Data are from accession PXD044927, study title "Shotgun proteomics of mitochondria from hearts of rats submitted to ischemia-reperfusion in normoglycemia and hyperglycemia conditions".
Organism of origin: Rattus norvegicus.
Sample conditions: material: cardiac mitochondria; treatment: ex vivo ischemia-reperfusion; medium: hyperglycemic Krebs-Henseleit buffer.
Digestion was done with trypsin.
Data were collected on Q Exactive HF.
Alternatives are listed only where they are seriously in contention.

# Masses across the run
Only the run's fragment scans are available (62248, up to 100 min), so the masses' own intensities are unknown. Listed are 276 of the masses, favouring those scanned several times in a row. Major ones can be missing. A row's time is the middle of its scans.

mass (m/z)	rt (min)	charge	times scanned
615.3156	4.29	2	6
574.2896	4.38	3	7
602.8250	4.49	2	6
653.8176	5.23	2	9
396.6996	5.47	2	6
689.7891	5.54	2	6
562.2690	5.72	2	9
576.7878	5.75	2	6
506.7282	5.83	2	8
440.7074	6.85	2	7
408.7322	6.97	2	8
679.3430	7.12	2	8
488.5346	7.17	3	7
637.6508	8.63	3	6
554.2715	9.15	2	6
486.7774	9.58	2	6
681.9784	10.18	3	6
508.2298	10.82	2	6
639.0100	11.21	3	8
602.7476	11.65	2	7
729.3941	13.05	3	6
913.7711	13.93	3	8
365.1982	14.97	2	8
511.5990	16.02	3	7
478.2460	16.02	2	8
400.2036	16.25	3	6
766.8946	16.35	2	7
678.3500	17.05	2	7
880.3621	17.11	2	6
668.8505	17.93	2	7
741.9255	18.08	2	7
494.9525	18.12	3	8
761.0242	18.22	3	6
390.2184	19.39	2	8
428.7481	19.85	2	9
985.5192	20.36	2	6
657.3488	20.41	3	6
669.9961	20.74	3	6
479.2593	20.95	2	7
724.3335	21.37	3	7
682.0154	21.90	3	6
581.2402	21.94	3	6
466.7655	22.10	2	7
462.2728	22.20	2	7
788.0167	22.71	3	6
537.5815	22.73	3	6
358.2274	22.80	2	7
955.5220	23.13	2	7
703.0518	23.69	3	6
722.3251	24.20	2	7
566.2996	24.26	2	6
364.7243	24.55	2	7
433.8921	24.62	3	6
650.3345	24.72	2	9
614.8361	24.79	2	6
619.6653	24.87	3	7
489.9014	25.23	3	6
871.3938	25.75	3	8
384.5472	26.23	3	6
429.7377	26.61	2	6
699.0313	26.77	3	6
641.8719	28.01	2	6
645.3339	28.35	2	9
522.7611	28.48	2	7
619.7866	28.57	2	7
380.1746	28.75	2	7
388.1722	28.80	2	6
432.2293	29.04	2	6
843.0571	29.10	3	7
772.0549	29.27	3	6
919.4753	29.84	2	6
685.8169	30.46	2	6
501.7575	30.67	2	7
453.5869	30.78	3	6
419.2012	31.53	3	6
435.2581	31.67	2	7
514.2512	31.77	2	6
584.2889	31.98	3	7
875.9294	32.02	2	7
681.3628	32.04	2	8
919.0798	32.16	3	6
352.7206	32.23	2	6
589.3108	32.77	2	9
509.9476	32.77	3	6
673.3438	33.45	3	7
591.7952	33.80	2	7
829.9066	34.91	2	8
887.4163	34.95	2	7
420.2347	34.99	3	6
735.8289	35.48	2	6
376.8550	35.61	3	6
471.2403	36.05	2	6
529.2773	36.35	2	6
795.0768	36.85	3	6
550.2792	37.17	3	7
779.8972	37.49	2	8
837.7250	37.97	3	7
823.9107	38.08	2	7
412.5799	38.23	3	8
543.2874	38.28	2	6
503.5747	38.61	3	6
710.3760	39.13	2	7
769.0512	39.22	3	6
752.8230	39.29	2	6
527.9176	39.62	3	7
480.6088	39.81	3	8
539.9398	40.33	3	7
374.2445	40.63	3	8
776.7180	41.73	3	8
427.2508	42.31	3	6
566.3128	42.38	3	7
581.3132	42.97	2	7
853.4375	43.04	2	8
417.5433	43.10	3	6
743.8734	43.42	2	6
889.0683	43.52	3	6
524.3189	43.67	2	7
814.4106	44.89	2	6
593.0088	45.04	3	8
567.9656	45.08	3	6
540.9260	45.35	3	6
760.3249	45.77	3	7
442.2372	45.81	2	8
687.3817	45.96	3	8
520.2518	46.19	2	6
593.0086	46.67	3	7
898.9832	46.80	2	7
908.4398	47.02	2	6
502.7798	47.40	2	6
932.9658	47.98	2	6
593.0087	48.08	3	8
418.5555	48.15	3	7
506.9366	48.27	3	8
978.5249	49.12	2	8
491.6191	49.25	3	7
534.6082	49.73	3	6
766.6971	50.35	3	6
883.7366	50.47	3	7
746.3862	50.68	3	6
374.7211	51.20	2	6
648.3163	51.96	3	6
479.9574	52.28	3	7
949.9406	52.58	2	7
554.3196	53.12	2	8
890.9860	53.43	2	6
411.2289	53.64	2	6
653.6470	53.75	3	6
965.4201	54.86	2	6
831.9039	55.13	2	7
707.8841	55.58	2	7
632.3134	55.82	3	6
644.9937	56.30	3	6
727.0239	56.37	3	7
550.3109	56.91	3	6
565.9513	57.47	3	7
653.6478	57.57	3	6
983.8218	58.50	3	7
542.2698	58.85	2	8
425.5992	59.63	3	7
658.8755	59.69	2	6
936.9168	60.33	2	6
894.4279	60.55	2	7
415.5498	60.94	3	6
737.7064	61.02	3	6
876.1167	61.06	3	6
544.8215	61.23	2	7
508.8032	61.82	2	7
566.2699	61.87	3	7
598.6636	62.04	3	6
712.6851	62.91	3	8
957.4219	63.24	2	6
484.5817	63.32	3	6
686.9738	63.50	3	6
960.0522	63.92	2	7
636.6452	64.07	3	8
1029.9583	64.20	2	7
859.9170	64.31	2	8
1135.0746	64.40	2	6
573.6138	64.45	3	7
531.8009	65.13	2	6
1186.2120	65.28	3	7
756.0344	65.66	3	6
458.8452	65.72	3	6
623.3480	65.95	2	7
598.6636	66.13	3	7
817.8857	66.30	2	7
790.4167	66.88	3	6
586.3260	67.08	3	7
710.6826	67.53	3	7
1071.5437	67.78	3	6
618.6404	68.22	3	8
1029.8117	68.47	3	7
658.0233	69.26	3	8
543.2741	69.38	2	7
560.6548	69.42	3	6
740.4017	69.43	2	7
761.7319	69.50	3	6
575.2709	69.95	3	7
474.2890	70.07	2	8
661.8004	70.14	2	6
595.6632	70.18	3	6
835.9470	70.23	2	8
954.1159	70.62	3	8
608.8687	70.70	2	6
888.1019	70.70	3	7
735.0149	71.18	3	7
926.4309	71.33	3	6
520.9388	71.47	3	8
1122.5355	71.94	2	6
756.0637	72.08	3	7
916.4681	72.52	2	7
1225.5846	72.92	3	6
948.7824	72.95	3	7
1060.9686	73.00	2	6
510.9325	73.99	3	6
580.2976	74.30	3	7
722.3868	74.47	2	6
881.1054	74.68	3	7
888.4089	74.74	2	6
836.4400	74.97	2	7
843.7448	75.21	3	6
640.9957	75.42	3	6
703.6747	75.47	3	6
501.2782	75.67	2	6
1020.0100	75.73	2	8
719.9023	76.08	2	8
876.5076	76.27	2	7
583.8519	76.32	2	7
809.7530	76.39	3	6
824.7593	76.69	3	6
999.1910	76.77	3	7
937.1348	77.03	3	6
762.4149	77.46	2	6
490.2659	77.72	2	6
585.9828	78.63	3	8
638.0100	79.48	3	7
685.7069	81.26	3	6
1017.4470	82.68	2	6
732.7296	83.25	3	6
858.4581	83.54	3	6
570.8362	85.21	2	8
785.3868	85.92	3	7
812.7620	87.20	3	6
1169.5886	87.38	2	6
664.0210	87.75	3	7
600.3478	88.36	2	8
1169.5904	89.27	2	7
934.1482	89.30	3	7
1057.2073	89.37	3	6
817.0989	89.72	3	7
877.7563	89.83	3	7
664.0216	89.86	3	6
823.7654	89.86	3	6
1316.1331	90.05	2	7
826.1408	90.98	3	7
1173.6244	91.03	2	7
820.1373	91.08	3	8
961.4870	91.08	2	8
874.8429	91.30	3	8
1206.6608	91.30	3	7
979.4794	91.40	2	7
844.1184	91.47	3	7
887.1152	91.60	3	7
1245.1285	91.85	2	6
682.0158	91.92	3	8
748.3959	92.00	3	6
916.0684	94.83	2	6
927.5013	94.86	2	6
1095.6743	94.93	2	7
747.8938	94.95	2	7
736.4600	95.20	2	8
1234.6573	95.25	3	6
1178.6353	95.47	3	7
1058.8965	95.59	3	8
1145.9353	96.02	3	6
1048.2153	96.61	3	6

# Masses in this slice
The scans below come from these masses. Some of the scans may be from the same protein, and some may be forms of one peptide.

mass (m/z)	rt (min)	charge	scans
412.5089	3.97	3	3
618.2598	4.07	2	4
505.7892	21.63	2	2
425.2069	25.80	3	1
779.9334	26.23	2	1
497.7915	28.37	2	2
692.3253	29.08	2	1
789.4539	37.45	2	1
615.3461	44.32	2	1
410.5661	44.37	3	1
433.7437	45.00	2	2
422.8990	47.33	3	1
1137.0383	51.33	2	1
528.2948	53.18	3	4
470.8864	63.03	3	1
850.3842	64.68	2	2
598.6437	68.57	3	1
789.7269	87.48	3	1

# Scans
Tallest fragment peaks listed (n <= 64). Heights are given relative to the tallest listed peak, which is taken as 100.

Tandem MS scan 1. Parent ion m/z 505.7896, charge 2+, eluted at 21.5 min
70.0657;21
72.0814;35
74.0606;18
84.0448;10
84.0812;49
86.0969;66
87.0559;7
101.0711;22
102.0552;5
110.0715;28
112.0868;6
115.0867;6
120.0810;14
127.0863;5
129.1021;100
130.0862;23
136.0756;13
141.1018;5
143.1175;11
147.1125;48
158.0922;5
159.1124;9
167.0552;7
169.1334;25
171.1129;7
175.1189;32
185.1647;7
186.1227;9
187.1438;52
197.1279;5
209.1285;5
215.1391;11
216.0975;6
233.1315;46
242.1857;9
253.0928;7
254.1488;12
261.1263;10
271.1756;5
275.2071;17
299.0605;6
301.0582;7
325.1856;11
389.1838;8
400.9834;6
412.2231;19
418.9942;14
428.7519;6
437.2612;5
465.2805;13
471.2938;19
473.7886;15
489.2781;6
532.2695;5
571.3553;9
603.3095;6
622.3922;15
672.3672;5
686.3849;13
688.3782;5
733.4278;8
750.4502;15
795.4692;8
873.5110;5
Fragment ions: y1 (147.1125), y2 (275.2071), y5 (622.3922), y6 (750.4502), b2 (261.1263), b3 (389.1838), y1-H2O (129.1021), y1-NH3 (130.0862), y6-NH3 (733.4278), b2-CH4SO (197.1279), b3-CH4SO (325.1856), b6-CH4SO (672.3672), a2 (233.1315), parent-CH4SO++ (473.7886), Q-NH3 immonium (84.0448), K-NH3 immonium (84.0812), L/I immonium (86.0969), Q immonium (101.0711), F immonium (120.0810)
Proposed sequence: M(+15.99)LQSFIKK, 99%
Source protein: ATP synthase subunit ATP5MPL, mitochondrial (Atp5mpl, D3Z9R8)

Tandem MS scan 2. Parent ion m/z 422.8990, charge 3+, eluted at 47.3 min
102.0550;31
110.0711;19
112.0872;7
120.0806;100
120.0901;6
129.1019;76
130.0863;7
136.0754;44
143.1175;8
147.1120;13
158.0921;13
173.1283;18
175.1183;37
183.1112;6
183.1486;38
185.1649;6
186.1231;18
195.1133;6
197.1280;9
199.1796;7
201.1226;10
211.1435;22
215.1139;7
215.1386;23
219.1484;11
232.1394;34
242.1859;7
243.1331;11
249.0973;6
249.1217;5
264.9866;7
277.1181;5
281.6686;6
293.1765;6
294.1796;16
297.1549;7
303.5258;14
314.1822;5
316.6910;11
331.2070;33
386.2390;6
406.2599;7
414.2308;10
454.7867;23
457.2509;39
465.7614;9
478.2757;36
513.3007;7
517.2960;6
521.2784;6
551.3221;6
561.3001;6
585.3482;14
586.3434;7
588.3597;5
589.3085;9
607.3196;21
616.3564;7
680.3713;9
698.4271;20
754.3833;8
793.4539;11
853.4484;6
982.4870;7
Fragment ions: y1 (175.1183), y2 (232.1394), y3 (331.2070), y4 (478.2757), y5 (607.3196), y6 (754.3833), y7 (853.4484), y8 (982.4870), b4 (414.2308), b5 (513.3007), y1-NH3 (158.0921), y2-NH3 (215.1139), y3-NH3 (314.1822), y5-H2O (589.3085), a2 (129.1019), a4 (386.2390), int(GK) (186.1231), int(FE-CO) (249.1217), int(FE) (277.1181), E immonium (102.0550), R-NH3 immonium (112.0872), F immonium (120.0806)
Proposed sequence: VGKEVFEFVGR, 99%
Source protein: NLR family member X1 (Nlrx1, Q5FVQ8)

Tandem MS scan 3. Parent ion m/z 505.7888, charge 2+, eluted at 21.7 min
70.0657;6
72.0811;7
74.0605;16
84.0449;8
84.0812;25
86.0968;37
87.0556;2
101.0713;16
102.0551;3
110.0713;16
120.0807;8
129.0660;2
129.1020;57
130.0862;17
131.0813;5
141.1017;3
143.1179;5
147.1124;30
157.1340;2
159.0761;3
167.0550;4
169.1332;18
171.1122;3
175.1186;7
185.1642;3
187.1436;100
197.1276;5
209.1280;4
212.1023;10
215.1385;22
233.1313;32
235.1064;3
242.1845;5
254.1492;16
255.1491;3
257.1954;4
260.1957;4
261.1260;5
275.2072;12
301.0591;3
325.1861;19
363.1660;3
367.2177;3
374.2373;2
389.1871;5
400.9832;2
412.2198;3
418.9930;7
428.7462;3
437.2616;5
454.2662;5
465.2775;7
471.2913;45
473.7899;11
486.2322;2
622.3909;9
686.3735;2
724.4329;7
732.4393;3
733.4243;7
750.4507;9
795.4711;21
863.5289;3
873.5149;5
Same precursor as scan 1 and at about the same time. The peaks in common include that scan's b2, b3, y1, y2, y5 and y6.
Fragment ions: y1 (147.1124), y2 (275.2072), y5 (622.3909), y6 (750.4507), y7 (863.5289), b2 (261.1260), b3 (389.1871), y1-H2O (129.1020), y1-NH3 (130.0862), y2-H2O (257.1954), y6-H2O (732.4393), y6-NH3 (733.4243), y6-NH3++ (367.2177), b2-CH4SO (197.1276), b3-CH4SO (325.1861), b4-CH4SO (412.2198), a2 (233.1313), parent-CH4SO++ (473.7899), int(QSF) (363.1660), Q-NH3 immonium (84.0449), K-NH3 immonium (84.0812), L/I immonium (86.0968), Q immonium (101.0713), F immonium (120.0807)
Proposed sequence: M(+15.99)LQSFIKK, 99%
Source protein: ATP synthase subunit ATP5MPL, mitochondrial (Atp5mpl, D3Z9R8)

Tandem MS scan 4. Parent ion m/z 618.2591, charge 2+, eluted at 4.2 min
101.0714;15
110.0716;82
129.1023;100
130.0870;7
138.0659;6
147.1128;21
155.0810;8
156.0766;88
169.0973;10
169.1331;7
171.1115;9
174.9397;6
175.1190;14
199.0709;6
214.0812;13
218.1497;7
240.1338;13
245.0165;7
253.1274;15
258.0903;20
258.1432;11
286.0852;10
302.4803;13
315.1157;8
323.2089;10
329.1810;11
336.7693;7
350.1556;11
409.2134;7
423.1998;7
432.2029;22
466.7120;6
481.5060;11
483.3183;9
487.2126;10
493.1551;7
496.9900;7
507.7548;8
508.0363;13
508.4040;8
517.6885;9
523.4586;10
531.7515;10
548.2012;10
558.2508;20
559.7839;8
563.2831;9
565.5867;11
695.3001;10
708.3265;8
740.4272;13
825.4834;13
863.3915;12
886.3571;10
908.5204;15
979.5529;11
Fragment ions: y1 (156.0766), y3 (350.1556), y4 (487.2126), y5 (558.2508), y6 (695.3001), y8 (863.3915), y8++ (432.2029), b2 (286.0852), b8 (886.3571), y1-H2O (138.0659), y9-H2O++ (466.7120), a2 (258.0903), H immonium (110.0716)
Proposed sequence: GC(+125.05)SPAHAHGHH, 99%
Source protein: ATP synthase subunit ATP5MPL, mitochondrial (Atp5mpl, D3Z9R8)
Probably mixed in: KEAPAPPKAEAK (2+, m/z 618.85): y1 (147.1128), y2 (218.1497), b2 (258.1432), b3 (329.1810), y7 (740.4272), y9 (908.5204), y10 (979.5529)

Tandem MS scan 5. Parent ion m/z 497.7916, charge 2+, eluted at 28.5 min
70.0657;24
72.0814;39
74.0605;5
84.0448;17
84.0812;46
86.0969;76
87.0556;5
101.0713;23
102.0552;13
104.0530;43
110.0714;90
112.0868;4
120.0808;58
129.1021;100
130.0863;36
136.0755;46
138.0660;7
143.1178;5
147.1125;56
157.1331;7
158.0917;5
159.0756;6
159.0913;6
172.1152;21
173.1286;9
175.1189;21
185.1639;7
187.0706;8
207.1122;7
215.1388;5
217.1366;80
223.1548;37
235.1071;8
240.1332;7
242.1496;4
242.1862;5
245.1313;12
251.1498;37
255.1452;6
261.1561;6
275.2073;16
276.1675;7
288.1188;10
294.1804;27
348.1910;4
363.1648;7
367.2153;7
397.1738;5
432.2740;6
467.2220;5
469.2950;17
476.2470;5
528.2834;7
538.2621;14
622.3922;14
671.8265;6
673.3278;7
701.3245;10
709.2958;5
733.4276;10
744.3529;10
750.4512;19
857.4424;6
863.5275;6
Relative to scan 3, the neutral mass is about 15.99 Da lighter. Recurring here: scan 3's y1, y2, y5, y6 and y7. Shifted by that mass: scan 3's b2 to 245.1313.
Fragment ions: y1 (147.1125), y2 (275.2073), y5 (622.3922), y6 (750.4512), y7 (863.5275), y7++ (432.2740), b2 (245.1313), y1-H2O (129.1021), y1-NH3 (130.0863), y6-NH3 (733.4276), y6-NH3++ (367.2153), a2 (217.1366), int(SFI) (348.1910), int(QSF) (363.1648), int(LQSF) (476.2470), Q-NH3 immonium (84.0448), K-NH3 immonium (84.0812), L/I immonium (86.0969), Q immonium (101.0713), M immonium (104.0530), F immonium (120.0808)
Proposed sequence: MLQSFIKK, 99%
Source protein: ATP synthase subunit ATP5MPL, mitochondrial (Atp5mpl, D3Z9R8)
Probably mixed in: HLTDAYFK (2+, m/z 497.75): b2 (251.1498), y2 (294.1804), b4 (467.2220), y4 (528.2834), b5 (538.2621), b6 (701.3245), y6 (744.3529), y7 (857.4424)

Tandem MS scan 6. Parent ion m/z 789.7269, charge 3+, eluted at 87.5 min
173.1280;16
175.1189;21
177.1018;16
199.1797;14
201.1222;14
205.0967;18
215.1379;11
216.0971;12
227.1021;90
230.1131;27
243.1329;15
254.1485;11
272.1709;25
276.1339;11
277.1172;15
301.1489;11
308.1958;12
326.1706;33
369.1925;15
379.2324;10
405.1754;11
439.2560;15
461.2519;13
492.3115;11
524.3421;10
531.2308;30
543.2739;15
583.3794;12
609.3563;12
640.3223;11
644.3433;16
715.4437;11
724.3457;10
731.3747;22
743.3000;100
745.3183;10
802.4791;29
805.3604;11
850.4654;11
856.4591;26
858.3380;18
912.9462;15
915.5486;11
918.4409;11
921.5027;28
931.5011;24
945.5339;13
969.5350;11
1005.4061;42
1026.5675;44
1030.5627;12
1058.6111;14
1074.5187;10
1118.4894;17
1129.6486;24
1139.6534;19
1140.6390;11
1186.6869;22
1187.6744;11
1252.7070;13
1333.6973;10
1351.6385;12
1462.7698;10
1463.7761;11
Fragment ions: y1 (175.1189), y4 (531.2308), y7 (858.3380), y8 (1005.4061), y9 (1118.4894), y16++ (912.9462), b2 (230.1131), b3 (301.1489), b5 (543.2739), b6 (640.3223), b8 (850.4654), b9 (921.5027), int(LPP) (308.1958), int(PPLA) (379.2324)
Proposed sequence: TQAELPPLALSQLFDPDAC(+125.05)GR, 99%
Source protein: NLR family member X1 (Nlrx1, Q5FVQ8)

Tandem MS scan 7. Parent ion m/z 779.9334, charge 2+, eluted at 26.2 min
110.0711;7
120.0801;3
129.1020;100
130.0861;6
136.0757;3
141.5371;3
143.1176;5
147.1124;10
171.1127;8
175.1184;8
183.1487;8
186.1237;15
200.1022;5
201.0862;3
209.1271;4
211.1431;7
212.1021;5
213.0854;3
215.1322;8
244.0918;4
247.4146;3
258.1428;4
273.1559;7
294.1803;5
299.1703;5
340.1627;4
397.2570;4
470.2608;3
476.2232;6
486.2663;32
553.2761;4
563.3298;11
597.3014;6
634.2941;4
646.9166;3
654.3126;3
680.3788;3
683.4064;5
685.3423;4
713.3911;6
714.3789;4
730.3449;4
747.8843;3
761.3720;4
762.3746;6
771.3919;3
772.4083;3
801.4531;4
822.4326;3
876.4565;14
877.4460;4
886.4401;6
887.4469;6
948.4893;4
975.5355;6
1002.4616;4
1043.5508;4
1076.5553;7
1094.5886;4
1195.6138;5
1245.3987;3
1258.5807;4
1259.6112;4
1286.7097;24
Fragment ions: y1 (147.1124), y4 (486.2663), y6 (713.3911), y7 (876.4565), y8 (975.5355), y11 (1286.7097), b3 (273.1559), b7 (683.4064), y1-H2O (129.1020), y1-NH3 (130.0861), y2-NH3 (258.1428), y5-NH3 (597.3014), int(QPN) (340.1627), Y immonium (136.0757)
Proposed sequence: SGKPLTVYVQPNQK, 99%
Source protein: Glutamyl aminopeptidase (Enpep, P50123)

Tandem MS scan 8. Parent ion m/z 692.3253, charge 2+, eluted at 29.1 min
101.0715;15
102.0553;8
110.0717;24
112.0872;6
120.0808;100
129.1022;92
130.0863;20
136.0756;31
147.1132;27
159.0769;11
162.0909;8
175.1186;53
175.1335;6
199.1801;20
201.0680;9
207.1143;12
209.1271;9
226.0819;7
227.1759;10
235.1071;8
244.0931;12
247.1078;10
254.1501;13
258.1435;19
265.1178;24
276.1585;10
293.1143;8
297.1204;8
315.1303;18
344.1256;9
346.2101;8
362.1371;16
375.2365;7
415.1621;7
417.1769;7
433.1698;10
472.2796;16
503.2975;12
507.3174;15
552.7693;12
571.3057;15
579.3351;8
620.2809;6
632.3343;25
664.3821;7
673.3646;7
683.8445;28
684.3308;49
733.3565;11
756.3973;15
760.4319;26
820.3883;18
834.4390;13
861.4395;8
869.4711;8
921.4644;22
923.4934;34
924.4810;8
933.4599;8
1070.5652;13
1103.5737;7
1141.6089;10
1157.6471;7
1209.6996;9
Fragment ions: y1 (147.1132), y2 (276.1585), y4 (472.2796), y6 (733.3565), y7 (820.3883), b2 (293.1143), y1-H2O (129.1022), y1-NH3 (130.0863), y2-H2O (258.1435), y8-CH4SO (869.4711), b3-H2O (362.1371), b4-H2O (433.1698), a1 (102.0553), a2 (265.1178), Y immonium (136.0756)
Proposed sequence: EYSALSNM(+15.99)PVEK, 99%
Source protein: Glutamyl aminopeptidase (Enpep, P50123)

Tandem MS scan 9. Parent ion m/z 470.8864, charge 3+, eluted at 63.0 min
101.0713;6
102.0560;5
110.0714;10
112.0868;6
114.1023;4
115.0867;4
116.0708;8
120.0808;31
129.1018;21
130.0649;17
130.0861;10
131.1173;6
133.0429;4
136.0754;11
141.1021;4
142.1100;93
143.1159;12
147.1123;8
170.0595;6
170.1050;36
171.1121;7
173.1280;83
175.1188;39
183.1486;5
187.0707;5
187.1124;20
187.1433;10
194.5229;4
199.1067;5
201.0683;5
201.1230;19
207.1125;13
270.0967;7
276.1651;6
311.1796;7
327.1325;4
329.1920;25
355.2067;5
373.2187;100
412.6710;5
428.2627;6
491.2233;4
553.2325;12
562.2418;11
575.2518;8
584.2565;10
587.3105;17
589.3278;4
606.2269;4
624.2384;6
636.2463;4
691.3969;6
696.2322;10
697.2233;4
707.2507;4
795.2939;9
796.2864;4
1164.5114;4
Fragment ions: no assignments
Proposed sequence: no confident match

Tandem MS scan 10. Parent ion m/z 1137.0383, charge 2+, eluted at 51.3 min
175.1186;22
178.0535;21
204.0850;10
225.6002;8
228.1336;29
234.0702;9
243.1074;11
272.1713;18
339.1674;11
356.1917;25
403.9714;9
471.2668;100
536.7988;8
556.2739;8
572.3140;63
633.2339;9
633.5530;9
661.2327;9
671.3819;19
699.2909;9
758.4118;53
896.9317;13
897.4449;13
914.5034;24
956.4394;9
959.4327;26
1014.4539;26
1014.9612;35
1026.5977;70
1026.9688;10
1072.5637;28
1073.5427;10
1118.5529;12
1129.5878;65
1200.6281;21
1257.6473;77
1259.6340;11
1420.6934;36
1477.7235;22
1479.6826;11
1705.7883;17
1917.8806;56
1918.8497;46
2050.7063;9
Fragment ions: y1 (175.1186), y4 (471.2668), y5 (572.3140), y6 (671.3819), y7 (758.4118), y9 (914.5034), y11 (1072.5637), y12 (1129.5878), y13 (1200.6281), y14 (1257.6473), y16 (1477.7235), y17 (1705.7883), y19 (1917.8806), y19++ (959.4327), b2 (228.1336), b3 (356.1917), y20-H2O++ (1014.4539), y20-NH3++ (1014.9612), b3-NH3 (339.1674), int(NQ) (243.1074)
Proposed sequence: LNQPDC(+125.05)GYGAGGTGVSVTPAQR, 99%
Source protein: NLR family member X1 (Nlrx1, Q5FVQ8)

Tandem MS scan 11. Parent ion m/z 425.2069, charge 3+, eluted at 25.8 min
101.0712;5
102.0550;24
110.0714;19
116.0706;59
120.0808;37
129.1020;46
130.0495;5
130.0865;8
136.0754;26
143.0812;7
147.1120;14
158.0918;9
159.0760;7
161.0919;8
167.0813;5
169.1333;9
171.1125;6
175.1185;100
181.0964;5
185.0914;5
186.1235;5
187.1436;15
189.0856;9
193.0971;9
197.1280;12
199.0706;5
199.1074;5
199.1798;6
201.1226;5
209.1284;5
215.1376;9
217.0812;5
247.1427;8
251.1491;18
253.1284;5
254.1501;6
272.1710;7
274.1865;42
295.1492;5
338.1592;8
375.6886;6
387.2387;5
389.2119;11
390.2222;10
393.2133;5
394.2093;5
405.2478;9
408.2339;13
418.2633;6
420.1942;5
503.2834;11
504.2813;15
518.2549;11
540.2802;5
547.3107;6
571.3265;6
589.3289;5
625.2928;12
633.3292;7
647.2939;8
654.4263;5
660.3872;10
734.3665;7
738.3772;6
Fragment ions: y1 (175.1185), y2 (274.1865), y3 (389.2119), y4 (518.2549), y5 (647.2939), b3 (393.2133), b4 (540.2802), y1-NH3 (158.0918), E immonium (102.0550), F immonium (120.0808), Y immonium (136.0754)
Proposed sequence: KTYFSEEDVR, 99%
Source protein: NLR family member X1 (Nlrx1, Q5FVQ8)

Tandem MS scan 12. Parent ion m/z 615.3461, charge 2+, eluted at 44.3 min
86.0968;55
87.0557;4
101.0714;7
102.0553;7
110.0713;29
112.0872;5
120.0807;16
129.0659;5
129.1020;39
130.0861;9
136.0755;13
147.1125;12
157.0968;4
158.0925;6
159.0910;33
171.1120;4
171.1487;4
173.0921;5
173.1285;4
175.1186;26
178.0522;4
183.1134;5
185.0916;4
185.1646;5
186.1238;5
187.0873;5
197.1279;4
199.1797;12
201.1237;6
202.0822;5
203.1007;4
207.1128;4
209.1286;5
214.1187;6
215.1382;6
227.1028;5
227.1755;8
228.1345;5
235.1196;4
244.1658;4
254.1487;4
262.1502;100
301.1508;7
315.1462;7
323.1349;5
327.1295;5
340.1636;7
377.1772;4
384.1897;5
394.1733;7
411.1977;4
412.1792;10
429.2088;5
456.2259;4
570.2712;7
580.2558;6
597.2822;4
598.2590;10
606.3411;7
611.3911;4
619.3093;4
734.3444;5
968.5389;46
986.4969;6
Fragment ions: y1 (175.1186), y2 (262.1502), y3 (377.1772), y5 (619.3093), b2 (227.1755), b5 (611.3911), b8 (968.5389), y1-NH3 (158.0925), y5-H2O++ (301.1508), y8-NH3 (986.4969), a2 (199.1797), parent-H2O++ (606.3411), L/I immonium (86.0968), E immonium (102.0553), R-NH3 immonium (112.0872)
Proposed sequence: LLLRDLEDSR, 99%
Source protein: NLR family member X1 (Nlrx1, Q5FVQ8)

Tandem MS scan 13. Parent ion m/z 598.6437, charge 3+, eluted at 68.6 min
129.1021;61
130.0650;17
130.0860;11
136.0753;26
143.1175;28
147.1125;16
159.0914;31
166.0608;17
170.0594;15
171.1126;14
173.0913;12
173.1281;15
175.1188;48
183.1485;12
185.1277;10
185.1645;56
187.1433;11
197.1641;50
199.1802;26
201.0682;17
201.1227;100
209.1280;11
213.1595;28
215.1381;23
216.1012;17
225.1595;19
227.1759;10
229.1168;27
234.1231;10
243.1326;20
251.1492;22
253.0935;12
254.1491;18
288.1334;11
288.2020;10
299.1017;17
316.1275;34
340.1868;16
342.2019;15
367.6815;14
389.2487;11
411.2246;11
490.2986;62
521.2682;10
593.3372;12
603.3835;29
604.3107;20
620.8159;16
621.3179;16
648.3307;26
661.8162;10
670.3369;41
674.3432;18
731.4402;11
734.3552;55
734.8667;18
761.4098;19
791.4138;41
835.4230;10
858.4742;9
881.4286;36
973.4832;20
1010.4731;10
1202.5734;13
Fragment ions: y1 (175.1188), y2 (288.2020), y3 (389.2487), y4 (490.2986), y5 (603.3835), y6 (731.4402), y9 (1202.5734), y10++ (670.3369), b2 (229.1168), b3 (342.2019), b7 (835.4230), y10-NH3++ (661.8162), a2 (201.1227)
Proposed sequence: DLLLHDQC(+125.05)QITTLR, 99%
Source protein: NLR family member X1 (Nlrx1, Q5FVQ8)

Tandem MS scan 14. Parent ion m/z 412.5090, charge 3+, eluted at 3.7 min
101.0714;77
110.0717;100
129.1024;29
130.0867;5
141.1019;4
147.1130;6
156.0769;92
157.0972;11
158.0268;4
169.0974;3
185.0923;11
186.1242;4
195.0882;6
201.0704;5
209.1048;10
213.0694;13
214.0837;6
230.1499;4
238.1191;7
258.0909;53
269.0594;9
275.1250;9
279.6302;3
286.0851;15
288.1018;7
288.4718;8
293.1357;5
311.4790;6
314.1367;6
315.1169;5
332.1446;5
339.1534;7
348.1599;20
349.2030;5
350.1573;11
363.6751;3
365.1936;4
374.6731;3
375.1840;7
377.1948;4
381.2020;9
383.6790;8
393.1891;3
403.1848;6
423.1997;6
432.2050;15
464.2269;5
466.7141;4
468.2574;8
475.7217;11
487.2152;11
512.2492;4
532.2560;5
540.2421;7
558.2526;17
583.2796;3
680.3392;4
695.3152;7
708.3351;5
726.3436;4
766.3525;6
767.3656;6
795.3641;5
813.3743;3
Same neutral mass as scan 4, at another charge and at about the same time. Recurring here: that scan's b2, y1, y3, y4, y5, y6 and y8++.
Fragment ions: y1 (156.0769), y2 (293.1357), y3 (350.1573), y4 (487.2152), y5 (558.2526), y5++ (279.6302), y6 (695.3152), y6++ (348.1599), y7 (766.3525), y7++ (383.6790), y8++ (432.2050), y8+++ (288.4718), y9++ (475.7217), b2 (286.0851), y2-H2O (275.1250), y3-H2O (332.1446), y9-H2O++ (466.7141), a2 (258.0909), int(PA-CO) (141.1019), int(SP-CO) (157.0972), int(PA) (169.0974), int(SP) (185.0923), int(HG) (195.0882), int(AH) (209.1048), int(PAHA) (377.1948), int(SPAH) (393.1891), int(HAHG) (403.1848), H immonium (110.0717)
Proposed sequence: GC(+125.05)SPAHAHGHH, 99%
Source protein: ATP synthase subunit ATP5MPL, mitochondrial (Atp5mpl, D3Z9R8)

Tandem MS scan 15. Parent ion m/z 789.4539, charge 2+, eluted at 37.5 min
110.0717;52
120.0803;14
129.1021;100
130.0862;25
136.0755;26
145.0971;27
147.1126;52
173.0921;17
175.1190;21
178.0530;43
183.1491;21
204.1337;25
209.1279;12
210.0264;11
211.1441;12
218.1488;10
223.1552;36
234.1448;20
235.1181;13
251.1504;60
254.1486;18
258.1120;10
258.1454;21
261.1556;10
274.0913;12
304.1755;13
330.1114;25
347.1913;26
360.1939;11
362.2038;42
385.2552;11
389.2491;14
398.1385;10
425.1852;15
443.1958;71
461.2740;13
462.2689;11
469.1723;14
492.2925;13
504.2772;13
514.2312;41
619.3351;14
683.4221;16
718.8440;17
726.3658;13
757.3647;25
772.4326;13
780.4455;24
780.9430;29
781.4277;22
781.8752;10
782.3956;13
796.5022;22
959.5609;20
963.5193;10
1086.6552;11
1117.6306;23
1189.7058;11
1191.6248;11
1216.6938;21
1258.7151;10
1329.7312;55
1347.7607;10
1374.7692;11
Fragment ions: y1 (147.1126), y2 (204.1337), y4 (362.2038), y5 (461.2740), y7 (619.3351), y8 (782.3956), b6 (683.4221), b7 (796.5022), b8 (959.5609), b10 (1117.6306), b11 (1216.6938), b13 (1374.7692), y1-H2O (129.1021), y1-NH3 (130.0862), parent-H2O++ (780.4455), parent-NH3++ (780.9430), int(GTV) (258.1454), Y immonium (136.0755)
Proposed sequence: RVQTVVLYGTVGTGK, 99%
Source protein: NLR family member X1 (Nlrx1, Q5FVQ8)

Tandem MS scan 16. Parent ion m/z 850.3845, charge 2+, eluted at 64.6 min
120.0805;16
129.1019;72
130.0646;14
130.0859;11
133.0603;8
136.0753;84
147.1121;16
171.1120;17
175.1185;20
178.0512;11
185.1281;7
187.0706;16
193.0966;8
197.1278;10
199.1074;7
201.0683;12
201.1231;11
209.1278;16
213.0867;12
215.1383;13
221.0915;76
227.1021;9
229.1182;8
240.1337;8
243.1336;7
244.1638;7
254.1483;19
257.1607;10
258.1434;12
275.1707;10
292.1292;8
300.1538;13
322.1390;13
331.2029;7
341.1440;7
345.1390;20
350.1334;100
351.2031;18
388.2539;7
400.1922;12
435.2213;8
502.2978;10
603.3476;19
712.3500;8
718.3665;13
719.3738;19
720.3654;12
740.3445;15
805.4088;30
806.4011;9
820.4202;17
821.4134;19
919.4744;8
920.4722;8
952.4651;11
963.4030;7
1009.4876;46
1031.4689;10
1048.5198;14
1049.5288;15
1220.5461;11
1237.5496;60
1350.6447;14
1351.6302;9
Fragment ions: y1 (147.1121), y2 (275.1707), y3 (388.2539), y4 (502.2978), y5 (603.3476), y6 (718.3665), y7 (805.4088), y8 (952.4651), y9 (1009.4876), y10 (1237.5496), y11 (1350.6447), y12++ (740.3445), b2 (221.0915), b3 (350.1334), y1-H2O (129.1019), y1-NH3 (130.0859), y2-H2O (257.1607), y2-NH3 (258.1434), y10-NH3 (1220.5461), a2 (193.0966), a3 (322.1390), int(GE) (187.0706), int(EI-CO) (215.1383), int(EI) (243.1336), int(GFS) (292.1292), int(GEI) (300.1538), F immonium (120.0805), Y immonium (136.0753)
Proposed sequence: YGEIC(+125.05)GFSDTNLQK, 99%
Source protein: NLR family member X1 (Nlrx1, Q5FVQ8)

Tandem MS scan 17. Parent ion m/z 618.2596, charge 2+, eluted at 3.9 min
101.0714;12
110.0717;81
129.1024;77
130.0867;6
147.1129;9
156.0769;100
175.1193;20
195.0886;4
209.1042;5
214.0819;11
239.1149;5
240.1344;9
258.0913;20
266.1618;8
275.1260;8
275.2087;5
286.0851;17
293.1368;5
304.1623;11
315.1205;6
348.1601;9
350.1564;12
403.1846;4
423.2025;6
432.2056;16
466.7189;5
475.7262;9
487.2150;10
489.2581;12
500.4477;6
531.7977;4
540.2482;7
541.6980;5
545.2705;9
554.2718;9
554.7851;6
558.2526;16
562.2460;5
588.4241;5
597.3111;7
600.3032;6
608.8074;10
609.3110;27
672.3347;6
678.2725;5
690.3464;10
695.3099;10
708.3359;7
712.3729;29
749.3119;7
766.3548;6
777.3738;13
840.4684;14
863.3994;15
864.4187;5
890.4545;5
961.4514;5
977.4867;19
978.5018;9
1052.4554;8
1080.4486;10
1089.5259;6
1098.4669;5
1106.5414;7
The same neutral mass as scan 14, in a different charge state and at about the same time. Shared peaks include scan 14's y3, y4, y5, y6, y6++, y7, y8++ and y9++.
Fragment ions: y1 (156.0769), y2 (293.1368), y3 (350.1564), y4 (487.2150), y5 (558.2526), y6 (695.3099), y6++ (348.1601), y7 (766.3548), y8 (863.3994), y8++ (432.2056), y9++ (475.7262), b2 (286.0851), b6 (678.2725), b7 (749.3119), b10 (1080.4486), y2-H2O (275.1260), y9-H2O++ (466.7189), a2 (258.0913), a10 (1052.4554), int(HG) (195.0886), int(AH) (209.1042), int(HAHG) (403.1846), H immonium (110.0717)
Proposed sequence: GC(+125.05)SPAHAHGHH, 99%
Source protein: ATP synthase subunit ATP5MPL, mitochondrial (Atp5mpl, D3Z9R8)

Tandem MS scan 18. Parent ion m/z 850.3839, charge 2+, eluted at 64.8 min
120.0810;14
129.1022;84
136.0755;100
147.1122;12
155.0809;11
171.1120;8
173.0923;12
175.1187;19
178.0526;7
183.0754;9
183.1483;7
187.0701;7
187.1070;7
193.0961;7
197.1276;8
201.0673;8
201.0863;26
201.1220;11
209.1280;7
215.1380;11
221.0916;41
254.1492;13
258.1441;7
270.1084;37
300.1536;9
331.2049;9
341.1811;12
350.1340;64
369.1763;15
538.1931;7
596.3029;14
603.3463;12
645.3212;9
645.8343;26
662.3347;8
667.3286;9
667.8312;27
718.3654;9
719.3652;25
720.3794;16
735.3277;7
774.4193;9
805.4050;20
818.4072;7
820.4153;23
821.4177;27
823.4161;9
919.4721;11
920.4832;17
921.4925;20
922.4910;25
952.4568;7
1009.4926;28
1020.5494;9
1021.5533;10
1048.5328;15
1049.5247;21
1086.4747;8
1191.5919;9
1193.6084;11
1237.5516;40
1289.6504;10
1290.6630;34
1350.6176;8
Same precursor as scan 16 and at about the same time. The peaks in common include scan 16's b3, y1, y5, y6, y7, y9, y10 and y11.
Fragment ions: y1 (147.1122), y5 (603.3463), y6 (718.3654), y7 (805.4050), y9 (1009.4926), y10 (1237.5516), y11 (1350.6176), b2 (221.0916), b3 (350.1340), y1-H2O (129.1022), y2-NH3 (258.1441), a2 (193.0961), int(GEI) (300.1536), F immonium (120.0810), Y immonium (136.0755)
Proposed sequence: YGEIC(+125.05)GFSDTNLQK, 99%
Source protein: NLR family member X1 (Nlrx1, Q5FVQ8)

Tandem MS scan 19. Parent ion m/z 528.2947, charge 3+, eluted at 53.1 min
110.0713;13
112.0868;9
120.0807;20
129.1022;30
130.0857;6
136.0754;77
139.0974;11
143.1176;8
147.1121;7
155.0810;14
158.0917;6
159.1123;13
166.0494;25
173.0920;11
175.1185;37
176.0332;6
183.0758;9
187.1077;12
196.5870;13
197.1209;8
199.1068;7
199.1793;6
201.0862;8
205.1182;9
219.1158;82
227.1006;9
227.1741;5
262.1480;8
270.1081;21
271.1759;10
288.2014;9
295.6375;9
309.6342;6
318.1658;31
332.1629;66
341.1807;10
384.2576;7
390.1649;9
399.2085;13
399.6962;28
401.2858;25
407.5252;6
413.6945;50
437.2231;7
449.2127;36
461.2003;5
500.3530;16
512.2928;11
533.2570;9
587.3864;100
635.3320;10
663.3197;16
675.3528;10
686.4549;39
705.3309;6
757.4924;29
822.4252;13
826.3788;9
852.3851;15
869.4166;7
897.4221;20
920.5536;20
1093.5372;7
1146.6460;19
Fragment ions: y1 (175.1185), y2 (288.2014), y4 (500.3530), b6 (635.3320), b8 (897.4221), y1-NH3 (158.0917), y2-NH3 (271.1759), R-NH3 immonium (112.0868), F immonium (120.0807), Y immonium (136.0754)
Proposed sequence: SLYSALFDWIVLR, 55%
Source protein: Unconventional myosin-IXb (Myo9b, Q63358), if the peptide is right

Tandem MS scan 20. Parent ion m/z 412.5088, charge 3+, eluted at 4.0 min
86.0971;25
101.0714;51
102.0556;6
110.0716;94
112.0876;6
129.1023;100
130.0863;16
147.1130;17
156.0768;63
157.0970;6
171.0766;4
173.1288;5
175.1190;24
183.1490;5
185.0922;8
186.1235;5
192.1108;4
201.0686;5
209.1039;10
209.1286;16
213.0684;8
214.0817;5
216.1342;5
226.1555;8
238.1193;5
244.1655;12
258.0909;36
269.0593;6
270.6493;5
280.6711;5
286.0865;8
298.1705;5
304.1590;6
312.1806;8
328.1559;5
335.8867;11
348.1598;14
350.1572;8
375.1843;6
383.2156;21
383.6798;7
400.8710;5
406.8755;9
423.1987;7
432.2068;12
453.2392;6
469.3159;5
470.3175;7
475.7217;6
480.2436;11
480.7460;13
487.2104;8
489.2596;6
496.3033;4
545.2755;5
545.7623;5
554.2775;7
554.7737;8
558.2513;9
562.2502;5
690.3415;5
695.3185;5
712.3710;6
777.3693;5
The same neutral mass as scan 17, at another charge and at about the same time. Shared peaks include scan 17's y1, y3, y4, y5, y6, y6++, y8++ and y9++.
Fragment ions: y1 (156.0768), y3 (350.1572), y4 (487.2104), y5 (558.2513), y6 (695.3185), y6++ (348.1598), y7++ (383.6798), y8++ (432.2068), y9++ (475.7217), b2 (286.0865), a2 (258.0909), H immonium (110.0716)
Proposed sequence: GC(+125.05)SPAHAHGHH, 99%
Source protein: ATP synthase subunit ATP5MPL, mitochondrial (Atp5mpl, D3Z9R8)

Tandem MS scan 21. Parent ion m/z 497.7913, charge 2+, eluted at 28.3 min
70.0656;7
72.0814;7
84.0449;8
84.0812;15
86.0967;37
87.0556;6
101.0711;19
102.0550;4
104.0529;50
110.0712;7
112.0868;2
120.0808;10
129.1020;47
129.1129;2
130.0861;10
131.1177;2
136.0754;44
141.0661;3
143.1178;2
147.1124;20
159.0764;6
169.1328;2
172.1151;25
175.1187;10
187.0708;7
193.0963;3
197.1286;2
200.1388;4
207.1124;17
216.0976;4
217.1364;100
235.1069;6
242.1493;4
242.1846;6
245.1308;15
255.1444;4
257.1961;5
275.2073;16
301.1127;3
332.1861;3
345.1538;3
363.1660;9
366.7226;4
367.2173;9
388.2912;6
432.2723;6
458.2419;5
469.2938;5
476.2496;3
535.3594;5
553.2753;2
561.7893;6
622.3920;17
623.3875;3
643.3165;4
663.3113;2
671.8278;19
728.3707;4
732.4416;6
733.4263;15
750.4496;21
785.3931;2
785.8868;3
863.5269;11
Same precursor as scan 5 and at about the same time. Recurring here: that scan's b2, y1, y2, y5, y6, y7 and y7++.
Fragment ions: y1 (147.1124), y2 (275.2073), y3 (388.2912), y4 (535.3594), y5 (622.3920), y6 (750.4496), y7 (863.5269), y7++ (432.2723), b2 (245.1308), y1-H2O (129.1020), y1-NH3 (130.0861), y2-H2O (257.1961), y6-H2O (732.4416), y6-NH3 (733.4263), y6-H2O++ (366.7226), y6-NH3++ (367.2173), a2 (217.1364), int(SF-CO) (207.1124), int(QS) (216.0976), int(SF) (235.1069), int(LQ) (242.1493), int(IK) (242.1846), int(QSF-H2O) (345.1538), int(QSF) (363.1660), int(LQSF) (476.2496), Q-NH3 immonium (84.0449), K-NH3 immonium (84.0812), L/I immonium (86.0967), Q immonium (101.0711), M immonium (104.0529), F immonium (120.0808)
Proposed sequence: MLQSFIKK, 99%
Source protein: ATP synthase subunit ATP5MPL, mitochondrial (Atp5mpl, D3Z9R8)

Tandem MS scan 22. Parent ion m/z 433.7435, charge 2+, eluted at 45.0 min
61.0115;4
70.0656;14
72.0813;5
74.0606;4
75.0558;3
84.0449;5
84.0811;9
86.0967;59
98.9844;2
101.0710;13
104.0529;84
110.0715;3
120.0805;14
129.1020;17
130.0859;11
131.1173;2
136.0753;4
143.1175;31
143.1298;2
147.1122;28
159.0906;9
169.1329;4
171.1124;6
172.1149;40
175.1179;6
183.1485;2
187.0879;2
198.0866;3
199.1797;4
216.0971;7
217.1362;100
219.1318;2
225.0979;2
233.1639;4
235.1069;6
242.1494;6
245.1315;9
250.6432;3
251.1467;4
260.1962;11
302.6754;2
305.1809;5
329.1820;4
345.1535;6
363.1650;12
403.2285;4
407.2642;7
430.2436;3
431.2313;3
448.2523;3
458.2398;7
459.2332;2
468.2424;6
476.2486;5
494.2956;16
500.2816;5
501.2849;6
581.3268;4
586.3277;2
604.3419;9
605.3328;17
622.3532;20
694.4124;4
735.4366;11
Against scan 21, this peptide measures about 128.10 Da lighter. Shared peaks include scan 21's b2 and y1. Shifted by that mass: scan 21's y3 to 260.1962 (y2 here), y4 to 407.2642 (y3 here), y5 to 494.2956 (y4 here), y6 to 622.3532 (y5 here), y7 to 735.4366 (y6 here).
Fragment ions: y1 (147.1122), y2 (260.1962), y3 (407.2642), y4 (494.2956), y5 (622.3532), y6 (735.4366), b2 (245.1315), y1-H2O (129.1020), y1-NH3 (130.0859), y5-H2O (604.3419), y5-NH3 (605.3328), y5-H2O++ (302.6754), a2 (217.1362), int(QS-H2O) (198.0866), int(QS) (216.0971), int(SF) (235.1069), int(LQ) (242.1494), int(LQS) (329.1820), int(QSF-H2O) (345.1535), int(QSF) (363.1650), int(LQSF) (476.2486), Q-NH3 immonium (84.0449), K-NH3 immonium (84.0811), L/I immonium (86.0967), Q immonium (101.0710), M immonium (104.0529), F immonium (120.0805)
Proposed sequence: MLQSFIK, 99%
Source protein: ATP synthase subunit ATP5MPL, mitochondrial (Atp5mpl, D3Z9R8)

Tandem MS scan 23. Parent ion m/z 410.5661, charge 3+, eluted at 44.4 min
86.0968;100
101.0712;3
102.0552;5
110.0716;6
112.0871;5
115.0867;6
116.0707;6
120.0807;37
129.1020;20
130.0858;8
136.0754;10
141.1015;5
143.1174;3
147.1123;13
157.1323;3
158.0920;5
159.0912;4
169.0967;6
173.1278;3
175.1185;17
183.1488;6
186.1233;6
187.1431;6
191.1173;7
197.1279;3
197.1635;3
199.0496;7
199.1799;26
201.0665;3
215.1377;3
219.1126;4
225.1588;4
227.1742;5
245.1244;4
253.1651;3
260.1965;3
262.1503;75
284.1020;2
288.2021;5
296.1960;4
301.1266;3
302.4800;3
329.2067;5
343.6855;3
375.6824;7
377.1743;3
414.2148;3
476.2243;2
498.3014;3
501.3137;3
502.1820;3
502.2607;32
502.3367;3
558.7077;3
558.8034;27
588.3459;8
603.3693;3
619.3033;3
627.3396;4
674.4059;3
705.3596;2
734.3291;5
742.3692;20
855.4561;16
Same neutral mass as scan 12, in a different charge state and at about the same time. Shared peaks include that scan's b2, y1, y2, y3 and y5.
Fragment ions: y1 (175.1185), y2 (262.1503), y3 (377.1743), y5 (619.3033), y6 (734.3291), y8++ (502.2607), y9++ (558.8034), b2 (227.1742), y1-NH3 (158.0920), y2-NH3 (245.1244), a2 (199.1799), int(LLRD) (498.3014), L/I immonium (86.0968), E immonium (102.0552), R-NH3 immonium (112.0871)
Proposed sequence: LLLRDLEDSR, 99%
Source protein: NLR family member X1 (Nlrx1, Q5FVQ8)

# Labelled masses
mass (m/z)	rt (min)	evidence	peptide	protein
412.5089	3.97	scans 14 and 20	GC(+125.05)SPAHAHGHH	Atp5mpl
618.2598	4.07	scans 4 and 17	GC(+125.05)SPAHAHGHH	Atp5mpl
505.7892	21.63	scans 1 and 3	M(+15.99)LQSFIKK	Atp5mpl
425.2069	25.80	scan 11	KTYFSEEDVR	Nlrx1
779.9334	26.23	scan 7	SGKPLTVYVQPNQK	Enpep
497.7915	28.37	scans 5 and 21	MLQSFIKK	Atp5mpl
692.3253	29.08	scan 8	EYSALSNM(+15.99)PVEK	Enpep
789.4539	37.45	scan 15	RVQTVVLYGTVGTGK	Nlrx1
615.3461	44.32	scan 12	LLLRDLEDSR	Nlrx1
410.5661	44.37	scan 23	LLLRDLEDSR	Nlrx1
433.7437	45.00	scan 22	MLQSFIK	Atp5mpl
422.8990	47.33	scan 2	VGKEVFEFVGR	Nlrx1
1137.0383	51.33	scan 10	LNQPDC(+125.05)GYGAGGTGVSVTPAQR	Nlrx1
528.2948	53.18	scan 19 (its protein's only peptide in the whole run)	SLYSALFDWIVLR (uncertain)	Myo9b, if the peptide is right (rests on one peptide)
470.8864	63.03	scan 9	unlabelled	-
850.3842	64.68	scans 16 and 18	YGEIC(+125.05)GFSDTNLQK	Nlrx1
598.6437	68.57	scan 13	DLLLHDQC(+125.05)QITTLR	Nlrx1
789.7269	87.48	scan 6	TQAELPPLALSQLFDPDAC(+125.05)GR	Nlrx1

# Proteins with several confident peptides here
- Scans 1, 3, 4, 5, 14, 17, 20, 21 and 22: 3 peptides of ATP synthase subunit ATP5MPL, mitochondrial (Atp5mpl, D3Z9R8). These scans cover residues 1-8 and 50-60 of its 60 residues.
- Scans 2, 6, 10, 11, 12, 13, 15, 16, 18 and 23: 8 peptides of NLR family member X1 (Nlrx1, Q5FVQ8). These scans cover residues 135-170, 304-317, 324-345, 439-448, 516-526, 770-783 and 933-942 of its 973 residues.
- Scans 7 and 8: 2 peptides of Glutamyl aminopeptidase (Enpep, P50123). These scans cover residues 244-255 and 295-308 of its 945 residues.